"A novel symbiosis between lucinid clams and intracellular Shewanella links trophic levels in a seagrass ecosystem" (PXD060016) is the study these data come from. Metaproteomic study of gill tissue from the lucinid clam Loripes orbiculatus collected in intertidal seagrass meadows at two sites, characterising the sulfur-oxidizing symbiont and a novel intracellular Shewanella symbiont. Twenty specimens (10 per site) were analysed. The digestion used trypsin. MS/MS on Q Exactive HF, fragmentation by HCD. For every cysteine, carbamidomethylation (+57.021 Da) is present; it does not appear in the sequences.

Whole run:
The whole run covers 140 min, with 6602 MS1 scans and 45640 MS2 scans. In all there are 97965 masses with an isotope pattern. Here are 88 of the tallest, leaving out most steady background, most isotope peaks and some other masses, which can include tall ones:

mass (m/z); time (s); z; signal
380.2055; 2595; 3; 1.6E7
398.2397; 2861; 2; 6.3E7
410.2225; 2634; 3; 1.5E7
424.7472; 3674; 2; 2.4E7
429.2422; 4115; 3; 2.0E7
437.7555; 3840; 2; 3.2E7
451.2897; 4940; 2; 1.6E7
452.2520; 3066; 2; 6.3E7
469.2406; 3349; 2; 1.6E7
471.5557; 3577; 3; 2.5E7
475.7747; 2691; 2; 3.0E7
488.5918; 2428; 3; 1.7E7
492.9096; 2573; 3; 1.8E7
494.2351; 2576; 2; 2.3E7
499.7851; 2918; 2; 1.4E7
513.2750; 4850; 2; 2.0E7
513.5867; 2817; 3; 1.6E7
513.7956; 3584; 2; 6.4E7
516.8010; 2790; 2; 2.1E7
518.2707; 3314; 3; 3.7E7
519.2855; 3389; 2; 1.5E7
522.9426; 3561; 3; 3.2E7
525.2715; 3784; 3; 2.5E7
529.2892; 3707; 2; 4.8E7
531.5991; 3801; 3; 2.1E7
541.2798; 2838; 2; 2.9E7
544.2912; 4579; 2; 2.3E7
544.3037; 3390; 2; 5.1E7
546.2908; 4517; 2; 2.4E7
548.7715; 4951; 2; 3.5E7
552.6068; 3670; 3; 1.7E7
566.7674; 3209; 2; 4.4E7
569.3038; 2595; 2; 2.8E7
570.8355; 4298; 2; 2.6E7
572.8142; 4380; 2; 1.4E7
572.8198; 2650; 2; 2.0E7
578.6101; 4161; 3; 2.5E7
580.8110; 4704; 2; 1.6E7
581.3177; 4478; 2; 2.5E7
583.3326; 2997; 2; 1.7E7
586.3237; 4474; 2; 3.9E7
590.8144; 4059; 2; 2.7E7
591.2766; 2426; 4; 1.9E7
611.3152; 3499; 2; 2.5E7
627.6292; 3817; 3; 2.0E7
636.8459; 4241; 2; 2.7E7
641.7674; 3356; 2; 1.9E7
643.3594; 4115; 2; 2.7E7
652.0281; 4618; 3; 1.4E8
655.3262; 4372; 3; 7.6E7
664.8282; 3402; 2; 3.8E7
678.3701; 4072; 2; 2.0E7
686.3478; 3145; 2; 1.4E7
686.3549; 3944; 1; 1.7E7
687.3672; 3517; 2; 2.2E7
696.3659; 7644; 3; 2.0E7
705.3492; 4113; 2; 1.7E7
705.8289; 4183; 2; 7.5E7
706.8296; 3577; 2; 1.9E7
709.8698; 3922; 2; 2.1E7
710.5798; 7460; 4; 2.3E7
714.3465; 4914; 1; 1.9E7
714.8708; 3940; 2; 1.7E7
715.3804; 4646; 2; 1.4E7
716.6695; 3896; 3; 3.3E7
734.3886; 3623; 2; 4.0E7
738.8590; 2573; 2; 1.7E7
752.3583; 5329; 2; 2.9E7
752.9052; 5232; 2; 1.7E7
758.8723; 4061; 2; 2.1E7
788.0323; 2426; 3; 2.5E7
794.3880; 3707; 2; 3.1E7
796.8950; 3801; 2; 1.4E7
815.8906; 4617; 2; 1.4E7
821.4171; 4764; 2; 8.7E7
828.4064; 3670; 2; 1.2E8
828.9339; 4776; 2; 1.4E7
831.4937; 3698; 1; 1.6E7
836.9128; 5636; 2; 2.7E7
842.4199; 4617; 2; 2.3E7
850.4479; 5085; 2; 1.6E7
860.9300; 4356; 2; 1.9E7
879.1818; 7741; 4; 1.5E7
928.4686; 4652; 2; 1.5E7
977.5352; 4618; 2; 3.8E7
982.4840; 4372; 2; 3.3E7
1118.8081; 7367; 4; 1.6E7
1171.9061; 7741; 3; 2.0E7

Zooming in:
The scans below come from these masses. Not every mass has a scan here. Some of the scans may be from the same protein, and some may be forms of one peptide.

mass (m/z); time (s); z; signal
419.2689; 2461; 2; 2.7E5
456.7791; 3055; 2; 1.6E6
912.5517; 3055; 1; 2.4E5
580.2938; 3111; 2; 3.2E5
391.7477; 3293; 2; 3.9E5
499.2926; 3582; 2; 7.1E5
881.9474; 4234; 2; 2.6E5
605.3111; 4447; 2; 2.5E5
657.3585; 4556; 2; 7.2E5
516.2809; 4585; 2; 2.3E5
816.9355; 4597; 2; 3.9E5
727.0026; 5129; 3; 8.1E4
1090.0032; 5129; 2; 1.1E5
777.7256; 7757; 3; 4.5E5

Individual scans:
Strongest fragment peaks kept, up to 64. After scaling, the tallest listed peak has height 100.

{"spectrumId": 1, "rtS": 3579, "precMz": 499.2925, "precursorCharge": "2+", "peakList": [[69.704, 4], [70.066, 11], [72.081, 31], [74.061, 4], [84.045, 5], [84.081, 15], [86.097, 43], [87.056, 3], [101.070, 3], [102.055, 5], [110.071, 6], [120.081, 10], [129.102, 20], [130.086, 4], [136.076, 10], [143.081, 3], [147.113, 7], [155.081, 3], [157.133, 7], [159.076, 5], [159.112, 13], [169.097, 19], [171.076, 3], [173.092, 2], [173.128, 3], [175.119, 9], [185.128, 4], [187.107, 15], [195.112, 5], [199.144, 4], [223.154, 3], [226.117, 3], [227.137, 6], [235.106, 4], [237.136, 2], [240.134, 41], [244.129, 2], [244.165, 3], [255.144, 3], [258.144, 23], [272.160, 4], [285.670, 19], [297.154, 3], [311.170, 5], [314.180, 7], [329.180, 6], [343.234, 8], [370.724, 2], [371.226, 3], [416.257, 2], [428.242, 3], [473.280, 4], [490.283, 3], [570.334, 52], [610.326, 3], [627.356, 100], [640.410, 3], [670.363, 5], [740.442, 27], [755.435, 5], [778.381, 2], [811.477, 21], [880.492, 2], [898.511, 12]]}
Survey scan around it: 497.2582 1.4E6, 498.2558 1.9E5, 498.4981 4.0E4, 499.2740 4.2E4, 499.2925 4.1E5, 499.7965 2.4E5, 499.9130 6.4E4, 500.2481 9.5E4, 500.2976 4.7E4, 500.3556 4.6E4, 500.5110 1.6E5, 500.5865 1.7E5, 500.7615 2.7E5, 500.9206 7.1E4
Shortlist: {"VSALGPGGLAR": "99%"}
From: DNA-directed RNA polymerase subunit beta (rpoB, A0A9E4NJC5, Candidatus Thiodiazotropha)
Matched peaks: Imm-P 70.066 | Imm-V 72.081 | Imm-L/I 86.097 | GP internal 155.081 | AL-CO internal 157.133 | SA internal 159.076 | a2 159.112 | b2-H2O 169.097 | y1 175.119 | AL internal 185.128 | b2 187.107 | b3-H2O 240.134 | b3 258.144 | SAL internal 272.160 | y6++ 285.670 | y7++ 314.180 | SALG internal 329.180 | a4 343.234 | y8++ 370.724 | b4 371.226 | y4 416.257 | b5 428.242 | y5 473.280 | parent-H2O++ 490.283 | y6 570.334 | y7-NH3 610.326 | y7 627.356 | y8 740.442 | y9 811.477 | y10-H2O 880.492 | y10 898.511

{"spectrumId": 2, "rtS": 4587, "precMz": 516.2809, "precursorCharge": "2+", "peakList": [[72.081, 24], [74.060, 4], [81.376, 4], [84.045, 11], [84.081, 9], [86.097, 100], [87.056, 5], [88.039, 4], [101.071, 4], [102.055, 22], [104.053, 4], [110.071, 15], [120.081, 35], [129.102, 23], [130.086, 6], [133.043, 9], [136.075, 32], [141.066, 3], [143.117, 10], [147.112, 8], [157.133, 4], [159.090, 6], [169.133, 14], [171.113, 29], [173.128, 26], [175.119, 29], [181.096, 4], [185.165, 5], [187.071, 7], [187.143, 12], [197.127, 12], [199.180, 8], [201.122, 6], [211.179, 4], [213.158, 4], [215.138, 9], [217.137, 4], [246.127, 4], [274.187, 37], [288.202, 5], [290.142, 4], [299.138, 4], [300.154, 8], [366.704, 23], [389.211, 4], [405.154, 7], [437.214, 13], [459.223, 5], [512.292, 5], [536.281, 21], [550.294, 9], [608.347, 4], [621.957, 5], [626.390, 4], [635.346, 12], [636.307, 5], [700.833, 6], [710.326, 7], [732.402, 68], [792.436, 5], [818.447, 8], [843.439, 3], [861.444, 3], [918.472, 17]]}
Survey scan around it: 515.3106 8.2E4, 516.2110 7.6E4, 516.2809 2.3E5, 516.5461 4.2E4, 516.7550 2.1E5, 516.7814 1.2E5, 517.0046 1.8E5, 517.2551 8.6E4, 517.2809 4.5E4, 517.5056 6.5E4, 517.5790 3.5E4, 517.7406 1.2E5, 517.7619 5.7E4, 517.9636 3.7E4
Shortlist: {"LGEPVFDVR": "99%"}
From: DNA-directed RNA polymerase subunit beta (rpoB, A0A9E4NJC5, Candidatus Thiodiazotropha)
Matched peaks: Imm-V 72.081 | Imm-E-H2O 84.045 | Imm-L/I 86.097 | Imm-D 88.039 | Imm-E 102.055 | Imm-F 120.081 | a2 143.117 | PV-CO internal 169.133 | b2 171.113 | y1 175.119 | GE internal 187.071 | PV internal 197.127 | y2 274.187 | b3 300.154 | y6++ 366.704 | y3 389.211 | PVFD internal 459.223 | y4 536.281 | y5 635.346 | y6 732.402 | y7-H2O 843.439 | y7 861.444 | y8 918.472

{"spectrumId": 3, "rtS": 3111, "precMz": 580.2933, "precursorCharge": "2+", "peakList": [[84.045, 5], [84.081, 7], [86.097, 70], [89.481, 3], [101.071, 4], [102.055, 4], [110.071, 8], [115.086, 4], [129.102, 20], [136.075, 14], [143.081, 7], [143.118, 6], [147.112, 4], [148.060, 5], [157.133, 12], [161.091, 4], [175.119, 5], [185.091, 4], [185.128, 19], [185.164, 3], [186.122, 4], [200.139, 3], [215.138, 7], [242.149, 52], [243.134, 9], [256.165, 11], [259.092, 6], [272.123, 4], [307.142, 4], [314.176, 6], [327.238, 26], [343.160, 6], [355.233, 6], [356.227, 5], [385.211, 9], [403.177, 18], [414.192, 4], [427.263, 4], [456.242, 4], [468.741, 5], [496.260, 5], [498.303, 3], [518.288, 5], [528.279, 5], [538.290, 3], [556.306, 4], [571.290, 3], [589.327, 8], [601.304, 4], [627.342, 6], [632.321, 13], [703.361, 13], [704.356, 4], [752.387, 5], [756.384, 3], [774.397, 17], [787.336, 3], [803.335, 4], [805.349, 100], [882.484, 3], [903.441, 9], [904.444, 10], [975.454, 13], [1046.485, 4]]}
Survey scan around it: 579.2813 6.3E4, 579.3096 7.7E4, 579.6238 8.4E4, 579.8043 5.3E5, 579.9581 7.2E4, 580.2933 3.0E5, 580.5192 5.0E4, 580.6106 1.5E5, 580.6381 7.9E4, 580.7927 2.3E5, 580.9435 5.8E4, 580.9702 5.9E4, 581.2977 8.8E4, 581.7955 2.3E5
Shortlist: {"LAGLPESGQCK": "99%"}
From: DNA-directed RNA polymerase subunit beta (rpoB, A0A9E4NJC5, Candidatus Thiodiazotropha)
Matched peaks: Imm-E-H2O 84.045 | Imm-K-NH3 84.081 | Imm-L/I 86.097 | Imm-Q 101.071 | Imm-E 102.055 | y1-H2O 129.102 | y1 147.112 | a2 157.133 | b2 185.128 | b3 242.149 | y2 307.142 | a4 327.238 | b4 355.233 | y7++ 403.177 | parent-H2O++ 571.290 | y7-H2O 787.336 | y7 805.349 | y9 975.454 | y10 1046.485
Likely co-fragmented peptide: AAIEAAGGKIEE, 2+, precursor 579.80. Ions: b2 143.081 | y1 148.060 | b3 256.165 | b5 456.242 | y6 632.321 | y7 703.361 | y8 774.397 | y9 903.441

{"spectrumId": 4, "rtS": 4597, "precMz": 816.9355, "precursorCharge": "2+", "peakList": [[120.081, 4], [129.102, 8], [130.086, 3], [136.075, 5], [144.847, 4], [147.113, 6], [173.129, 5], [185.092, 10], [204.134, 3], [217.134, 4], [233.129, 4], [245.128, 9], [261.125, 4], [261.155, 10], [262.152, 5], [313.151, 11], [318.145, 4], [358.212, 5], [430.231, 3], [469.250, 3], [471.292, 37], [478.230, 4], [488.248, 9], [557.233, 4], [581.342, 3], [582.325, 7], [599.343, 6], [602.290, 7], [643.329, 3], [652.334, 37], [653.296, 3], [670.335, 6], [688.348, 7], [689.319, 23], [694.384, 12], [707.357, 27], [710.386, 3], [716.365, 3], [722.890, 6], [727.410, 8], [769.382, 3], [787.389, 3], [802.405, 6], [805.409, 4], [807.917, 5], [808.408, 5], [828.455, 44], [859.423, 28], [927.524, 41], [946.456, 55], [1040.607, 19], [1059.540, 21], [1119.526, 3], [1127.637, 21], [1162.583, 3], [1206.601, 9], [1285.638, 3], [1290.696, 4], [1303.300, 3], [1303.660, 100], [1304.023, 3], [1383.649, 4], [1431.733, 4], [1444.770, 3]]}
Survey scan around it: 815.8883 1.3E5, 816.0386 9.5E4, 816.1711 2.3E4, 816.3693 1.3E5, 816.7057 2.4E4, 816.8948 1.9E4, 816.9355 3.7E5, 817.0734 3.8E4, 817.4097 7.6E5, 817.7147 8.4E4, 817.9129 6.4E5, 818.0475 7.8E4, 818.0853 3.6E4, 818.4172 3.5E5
Shortlist: {"STGPYSLVTQQPLGGK": "99%"}
From: DNA-directed RNA polymerase subunit beta (rpoB, A0A9E4NJC5, Candidatus Thiodiazotropha)
Matched peaks: y1-H2O 129.102 | y1-NH3 130.086 | Imm-Y 136.075 | y1 147.113 | y2 204.134 | y3 261.155 | GPY internal 318.145 | y5 471.292 | y6-NH3 582.325 | y6 599.343 | y13++ 694.384 | y7-NH3 710.386 | y14++ 722.890 | y7 727.410 | b8-H2O 787.389 | b8 805.409 | parent-H2O++ 807.917 | y8 828.455 | y9 927.524 | y10 1040.607 | y11 1127.637 | b11 1162.583 | y12 1290.696 | y14 1444.770

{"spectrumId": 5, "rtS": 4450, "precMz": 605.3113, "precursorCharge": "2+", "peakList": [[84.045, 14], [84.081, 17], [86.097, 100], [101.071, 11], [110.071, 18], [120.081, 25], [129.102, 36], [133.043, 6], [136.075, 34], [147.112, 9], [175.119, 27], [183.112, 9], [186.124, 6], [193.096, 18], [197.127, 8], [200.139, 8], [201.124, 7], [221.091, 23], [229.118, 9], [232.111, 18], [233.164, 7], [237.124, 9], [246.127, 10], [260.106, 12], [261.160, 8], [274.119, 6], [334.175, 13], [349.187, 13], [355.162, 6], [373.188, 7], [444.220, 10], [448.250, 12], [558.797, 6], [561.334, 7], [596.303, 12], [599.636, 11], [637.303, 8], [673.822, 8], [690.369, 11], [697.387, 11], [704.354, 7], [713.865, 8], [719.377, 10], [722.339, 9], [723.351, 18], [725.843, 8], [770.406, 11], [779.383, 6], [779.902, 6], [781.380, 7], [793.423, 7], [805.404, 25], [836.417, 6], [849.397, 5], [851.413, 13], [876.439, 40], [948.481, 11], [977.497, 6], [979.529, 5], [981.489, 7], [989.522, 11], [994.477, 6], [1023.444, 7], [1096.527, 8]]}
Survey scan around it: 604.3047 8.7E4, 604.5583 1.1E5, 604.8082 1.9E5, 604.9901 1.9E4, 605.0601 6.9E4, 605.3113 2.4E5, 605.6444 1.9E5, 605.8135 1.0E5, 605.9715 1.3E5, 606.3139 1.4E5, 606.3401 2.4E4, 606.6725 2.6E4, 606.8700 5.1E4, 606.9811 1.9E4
Shortlist: {"GYLADELVSSR": "99%"}
From: a variant or close relative of DNA-directed RNA polymerase subunit beta (rpoB, A0A9E4NJC5, Candidatus Thiodiazotropha)
Matched peaks: Imm-E-H2O 84.045 | Imm-L/I 86.097 | Imm-Y 136.075 | y1 175.119 | a2 193.096 | b2 221.091 | b3 334.175 | y4 448.250 | y5 561.334 | parent-H2O++ 596.303 | y7 805.404 | y8 876.439 | y9 989.522

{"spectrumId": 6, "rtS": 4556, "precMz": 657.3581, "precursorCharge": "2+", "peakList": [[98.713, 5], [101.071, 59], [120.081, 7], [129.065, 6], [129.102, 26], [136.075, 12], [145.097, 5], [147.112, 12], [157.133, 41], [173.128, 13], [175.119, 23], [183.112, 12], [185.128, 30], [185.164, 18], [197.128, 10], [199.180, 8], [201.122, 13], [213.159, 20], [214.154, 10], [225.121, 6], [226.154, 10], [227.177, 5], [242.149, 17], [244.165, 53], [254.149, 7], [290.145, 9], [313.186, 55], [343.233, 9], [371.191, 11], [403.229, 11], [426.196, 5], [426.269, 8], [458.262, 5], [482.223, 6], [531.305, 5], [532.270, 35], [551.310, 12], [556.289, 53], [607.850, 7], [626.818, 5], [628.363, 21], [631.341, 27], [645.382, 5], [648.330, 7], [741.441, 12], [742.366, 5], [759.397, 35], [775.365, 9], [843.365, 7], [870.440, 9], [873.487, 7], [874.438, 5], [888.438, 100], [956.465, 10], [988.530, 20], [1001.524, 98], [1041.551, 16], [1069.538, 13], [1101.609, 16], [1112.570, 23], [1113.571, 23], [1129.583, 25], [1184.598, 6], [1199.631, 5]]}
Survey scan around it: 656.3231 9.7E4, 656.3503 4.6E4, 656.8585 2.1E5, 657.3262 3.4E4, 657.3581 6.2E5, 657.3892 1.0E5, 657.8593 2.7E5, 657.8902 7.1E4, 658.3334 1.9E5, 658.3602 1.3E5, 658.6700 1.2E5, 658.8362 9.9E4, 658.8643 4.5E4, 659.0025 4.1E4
Shortlist: {"ALQIEQVELDR": "99%"}
From: DNA-directed RNA polymerase subunit beta (rpoB, A0A9E4NJC5, Candidatus Thiodiazotropha)
Matched peaks: Imm-Q 101.071 | a2 157.133 | y1 175.119 | b2 185.128 | LQ-CO internal 214.154 | LQ internal 242.149 | y2 290.145 | b3 313.186 | QIE internal 371.191 | y3 403.229 | b4 426.269 | y4 532.270 | y9-H2O++ 556.289 | y5 631.341 | y6-NH3 742.366 | y6 759.397 | y7 888.438 | y8 1001.524 | y9 1129.583

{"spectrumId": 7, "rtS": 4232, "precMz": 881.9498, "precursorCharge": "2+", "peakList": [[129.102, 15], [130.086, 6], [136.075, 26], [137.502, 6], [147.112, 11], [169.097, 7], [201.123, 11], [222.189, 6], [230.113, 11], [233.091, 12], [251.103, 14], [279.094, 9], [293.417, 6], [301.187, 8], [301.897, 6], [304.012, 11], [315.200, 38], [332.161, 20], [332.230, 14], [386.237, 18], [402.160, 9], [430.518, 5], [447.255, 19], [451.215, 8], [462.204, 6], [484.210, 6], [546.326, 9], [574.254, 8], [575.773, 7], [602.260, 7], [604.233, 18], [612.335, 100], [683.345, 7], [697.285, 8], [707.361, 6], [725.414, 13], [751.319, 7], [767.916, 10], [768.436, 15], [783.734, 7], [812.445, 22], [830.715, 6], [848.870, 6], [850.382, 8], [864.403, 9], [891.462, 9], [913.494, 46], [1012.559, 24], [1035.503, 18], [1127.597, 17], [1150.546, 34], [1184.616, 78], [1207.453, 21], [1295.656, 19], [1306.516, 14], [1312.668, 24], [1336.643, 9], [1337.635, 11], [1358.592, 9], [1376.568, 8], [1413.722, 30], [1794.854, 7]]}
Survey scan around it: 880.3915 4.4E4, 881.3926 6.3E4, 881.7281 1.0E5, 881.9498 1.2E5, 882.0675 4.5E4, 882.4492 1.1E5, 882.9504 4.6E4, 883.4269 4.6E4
Shortlist: {"YSVTQGDVTSLPEAPAK": "99%"}
From: Phosphoenolpyruvate synthase (ppsA, A0A9E4KDA2, Candidatus Thiodiazotropha)
Matched peaks: y1-H2O 129.102 | y1-NH3 130.086 | Imm-Y 136.075 | y1 147.112 | AP internal 169.097 | y2-NH3 201.123 | TQ internal 230.113 | b2-H2O 233.091 | b2 251.103 | y3 315.200 | b3-H2O 332.161 | y4 386.237 | TQGD internal 402.160 | b4 451.215 | y6 612.335 | y14++ 707.361 | y7 725.414 | b7 751.319 | y8 812.445 | b8 850.382 | y9 913.494 | y10 1012.559 | y11 1127.597 | y12 1184.616 | y13 1312.668 | y14 1413.722

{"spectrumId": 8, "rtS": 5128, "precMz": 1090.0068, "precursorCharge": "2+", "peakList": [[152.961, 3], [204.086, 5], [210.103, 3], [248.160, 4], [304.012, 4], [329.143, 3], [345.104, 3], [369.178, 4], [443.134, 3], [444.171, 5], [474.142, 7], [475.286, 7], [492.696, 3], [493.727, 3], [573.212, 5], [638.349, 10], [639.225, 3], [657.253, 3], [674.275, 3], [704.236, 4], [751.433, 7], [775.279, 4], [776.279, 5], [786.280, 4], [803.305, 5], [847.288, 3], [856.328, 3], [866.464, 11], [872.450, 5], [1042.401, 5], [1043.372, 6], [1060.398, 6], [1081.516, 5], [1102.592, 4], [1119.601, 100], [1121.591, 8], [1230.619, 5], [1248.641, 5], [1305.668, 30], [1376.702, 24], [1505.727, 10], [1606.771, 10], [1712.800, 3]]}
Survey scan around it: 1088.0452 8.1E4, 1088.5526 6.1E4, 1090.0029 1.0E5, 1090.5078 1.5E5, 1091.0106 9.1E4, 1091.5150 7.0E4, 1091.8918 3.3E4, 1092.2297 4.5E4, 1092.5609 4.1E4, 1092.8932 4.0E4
Shortlist: {"VNDDETEAGEPGVDIYNLTK": "99%"}
From: DNA-directed RNA polymerase subunit beta (rpoB, A0A9E4NJC5, Candidatus Thiodiazotropha)
Matched peaks: y2 248.160 | b3 329.143 | NDD internal 345.104 | PGVD internal 369.178 | b4 444.171 | NDDE internal 474.142 | y4 475.286 | b5 573.212 | y5 638.349 | y6 751.433 | b7-NH3 786.280 | b7 803.305 | b8-H2O 856.328 | y7 866.464 | b10-H2O 1042.401 | b10-NH3 1043.372 | b10 1060.398 | y10-NH3 1102.592 | y10 1119.601 | y11-H2O 1230.619 | y11 1248.641 | y12 1305.668 | y13 1376.702 | y14 1505.727 | y15 1606.771

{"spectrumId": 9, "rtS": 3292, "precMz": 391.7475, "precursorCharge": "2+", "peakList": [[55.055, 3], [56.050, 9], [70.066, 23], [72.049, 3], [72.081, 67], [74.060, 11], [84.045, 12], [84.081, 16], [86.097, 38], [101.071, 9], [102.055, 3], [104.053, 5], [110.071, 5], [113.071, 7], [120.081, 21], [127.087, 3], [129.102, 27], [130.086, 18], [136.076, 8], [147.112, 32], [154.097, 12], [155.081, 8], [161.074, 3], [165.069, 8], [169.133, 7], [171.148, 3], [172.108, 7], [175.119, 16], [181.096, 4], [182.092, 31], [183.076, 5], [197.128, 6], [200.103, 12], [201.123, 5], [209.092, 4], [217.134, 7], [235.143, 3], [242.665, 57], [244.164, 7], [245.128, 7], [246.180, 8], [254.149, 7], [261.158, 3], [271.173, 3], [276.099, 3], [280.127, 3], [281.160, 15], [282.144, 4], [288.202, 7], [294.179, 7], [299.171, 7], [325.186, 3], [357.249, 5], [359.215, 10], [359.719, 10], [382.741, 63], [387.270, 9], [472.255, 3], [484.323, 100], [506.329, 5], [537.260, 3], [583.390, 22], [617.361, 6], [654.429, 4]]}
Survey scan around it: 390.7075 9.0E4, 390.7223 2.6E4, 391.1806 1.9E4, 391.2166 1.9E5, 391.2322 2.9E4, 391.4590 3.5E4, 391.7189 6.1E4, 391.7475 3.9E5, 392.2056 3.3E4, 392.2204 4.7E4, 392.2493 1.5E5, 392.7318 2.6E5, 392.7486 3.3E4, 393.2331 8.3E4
Shortlist: {"QAVPVLR": "95%"}
From: DNA-directed RNA polymerase subunit beta (rpoB, A0A9E4NJC5, Candidatus Thiodiazotropha)
Matched peaks: Imm-P 70.066 | Imm-V 72.081 | Imm-Q-NH3 84.045 | Imm-L/I 86.097 | a1 101.071 | VP-CO internal 169.133 | a2 172.108 | y1 175.119 | b2-H2O 182.092 | b2-NH3 183.076 | VP internal 197.128 | b2 200.103 | y4++ 242.665 | a3 271.173 | b3-H2O 281.160 | b3-NH3 282.144 | y2 288.202 | b3 299.171 | parent-H2O++ 382.741 | y3 387.270 | y4 484.323 | y5 583.390 | y6 654.429

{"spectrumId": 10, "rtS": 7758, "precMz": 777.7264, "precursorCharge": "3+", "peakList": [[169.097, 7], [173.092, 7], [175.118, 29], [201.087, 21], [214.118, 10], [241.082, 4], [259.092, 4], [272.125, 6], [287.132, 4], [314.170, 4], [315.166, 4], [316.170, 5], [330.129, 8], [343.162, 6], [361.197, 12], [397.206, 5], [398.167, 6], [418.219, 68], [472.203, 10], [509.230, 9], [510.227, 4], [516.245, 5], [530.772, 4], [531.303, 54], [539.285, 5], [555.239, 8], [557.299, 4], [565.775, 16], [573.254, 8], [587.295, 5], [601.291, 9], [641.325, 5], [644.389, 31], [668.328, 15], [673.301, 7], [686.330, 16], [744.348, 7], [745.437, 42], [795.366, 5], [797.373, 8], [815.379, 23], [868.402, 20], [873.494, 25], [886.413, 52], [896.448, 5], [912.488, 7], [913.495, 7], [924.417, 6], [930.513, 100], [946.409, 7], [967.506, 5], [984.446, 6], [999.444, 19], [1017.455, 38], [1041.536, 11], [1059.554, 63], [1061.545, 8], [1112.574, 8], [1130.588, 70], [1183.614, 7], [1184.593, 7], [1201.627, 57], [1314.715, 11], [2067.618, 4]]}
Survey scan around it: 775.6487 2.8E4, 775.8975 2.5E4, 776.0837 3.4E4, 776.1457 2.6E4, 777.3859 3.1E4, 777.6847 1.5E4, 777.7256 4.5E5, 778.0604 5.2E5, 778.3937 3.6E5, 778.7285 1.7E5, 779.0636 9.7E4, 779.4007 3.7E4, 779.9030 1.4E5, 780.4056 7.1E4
Shortlist: {"AAAEETIEAMIAAEGQTLLGWR": "99%"}
From: Glutamate synthase subunit alpha (JAZ07_06725, A0A9E4N4B9, Candidatus Thiodiazotropha)
Matched peaks: AE-CO internal 173.092 | y1 175.118 | AE internal 201.087 | b3 214.118 | EE-H2O internal 241.082 | EE internal 259.092 | AAE internal 272.125 | IEA internal 314.170 | a4 315.166 | AMI internal 316.170 | AEE internal 330.129 | b4 343.162 | y2 361.197 | y3 418.219 | b5 472.203 | y4 531.303 | b6-H2O 555.239 | b6 573.254 | y5 644.389 | b7-H2O 668.328 | b7 686.330 | y6 745.437 | b8-H2O 797.373 | b8 815.379 | b9-H2O 868.402 | y7 873.494 | b9 886.413 | y8-NH3 913.495 | y8 930.513 | b10-H2O 999.444 | b10 1017.455 | y9-H2O 1041.536 | y9 1059.554 | y10-H2O 1112.574 | y10 1130.588 | y11-H2O 1183.614 | y11-NH3 1184.593 | y11 1201.627 | y12 1314.715

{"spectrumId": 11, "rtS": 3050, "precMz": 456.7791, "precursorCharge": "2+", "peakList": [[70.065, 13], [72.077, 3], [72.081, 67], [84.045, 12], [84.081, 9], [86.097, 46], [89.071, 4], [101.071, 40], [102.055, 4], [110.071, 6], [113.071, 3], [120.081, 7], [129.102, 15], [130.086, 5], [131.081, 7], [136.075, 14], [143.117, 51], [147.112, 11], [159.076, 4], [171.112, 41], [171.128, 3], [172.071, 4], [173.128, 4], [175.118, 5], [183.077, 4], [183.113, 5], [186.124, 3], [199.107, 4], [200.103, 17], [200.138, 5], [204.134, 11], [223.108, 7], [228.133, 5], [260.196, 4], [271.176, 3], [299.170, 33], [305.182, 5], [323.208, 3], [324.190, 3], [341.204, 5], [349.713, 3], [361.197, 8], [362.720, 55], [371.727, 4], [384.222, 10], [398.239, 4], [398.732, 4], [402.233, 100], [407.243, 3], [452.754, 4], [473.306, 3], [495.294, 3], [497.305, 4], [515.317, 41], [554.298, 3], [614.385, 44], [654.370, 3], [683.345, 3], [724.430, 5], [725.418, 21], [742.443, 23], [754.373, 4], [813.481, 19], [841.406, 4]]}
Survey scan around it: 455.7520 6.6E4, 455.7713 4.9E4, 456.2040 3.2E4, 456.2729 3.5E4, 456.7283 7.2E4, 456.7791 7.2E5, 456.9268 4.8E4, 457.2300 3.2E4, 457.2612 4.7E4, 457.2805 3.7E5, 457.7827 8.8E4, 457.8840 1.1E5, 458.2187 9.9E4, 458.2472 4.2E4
Shortlist: {"VAQVLPTGK": "99%"}
From: Large ribosomal subunit protein uL24 (rplX, A0A073KLT2, Shewanella xiamenensis)
Matched peaks: Imm-P 70.065 | Imm-V 72.081 | Imm-Q-NH3 84.045 | Imm-K-NH3 84.081 | Imm-L/I 86.097 | Imm-Q 101.071 | y1-H2O 129.102 | y1-NH3 130.086 | TG-CO internal 131.081 | a2 143.117 | y1 147.112 | TG internal 159.076 | b2 171.112 | y2-H2O 186.124 | PT internal 199.107 | AQ internal 200.103 | QV-CO internal 200.138 | y2 204.134 | QV internal 228.133 | a3 271.176 | b3 299.170 | y3 305.182 | y7-H2O++ 362.720 | y7++ 371.727 | y4-H2O 384.222 | b4 398.239 | y8-NH3++ 398.732 | y4 402.233 | y8++ 407.243 | y5-H2O 497.305 | y5 515.317 | y6 614.385 | y7-H2O 724.430 | y7-NH3 725.418 | y7 742.443 | y8 813.481

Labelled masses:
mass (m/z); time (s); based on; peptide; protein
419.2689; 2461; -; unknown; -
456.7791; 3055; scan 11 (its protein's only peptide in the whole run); VAQVLPTGK; rplX (rests on one peptide)
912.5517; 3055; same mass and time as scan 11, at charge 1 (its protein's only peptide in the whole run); VAQVLPTGK; rplX (rests on one peptide)
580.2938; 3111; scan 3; LAGLPESGQCK; rpoB
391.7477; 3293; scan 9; QAVPVLR; rpoB
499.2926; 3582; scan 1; VSALGPGGLAR; rpoB
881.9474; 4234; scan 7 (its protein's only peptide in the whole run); YSVTQGDVTSLPEAPAK; ppsA (rests on one peptide)
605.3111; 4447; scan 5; GYLADELVSSR; a variant or close relative of rpoB
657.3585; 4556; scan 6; ALQIEQVELDR; rpoB
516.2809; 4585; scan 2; LGEPVFDVR; rpoB
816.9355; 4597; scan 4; STGPYSLVTQQPLGGK; rpoB
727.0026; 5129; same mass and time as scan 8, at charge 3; VNDDETEAGEPGVDIYNLTK; rpoB
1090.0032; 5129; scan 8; VNDDETEAGEPGVDIYNLTK; rpoB
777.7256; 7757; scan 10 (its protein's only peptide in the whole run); AAAEETIEAMIAAEGQTLLGWR; Glutamate synthase subunit alpha (A0A9E4N4B9) (rests on one peptide)

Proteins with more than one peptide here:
- Scans 1, 2, 3, 4, 5, 6, 8 and 9: 8 peptides of DNA-directed RNA polymerase subunit beta (rpoB, A0A9E4NJC5, Candidatus Thiodiazotropha) or of its close relatives.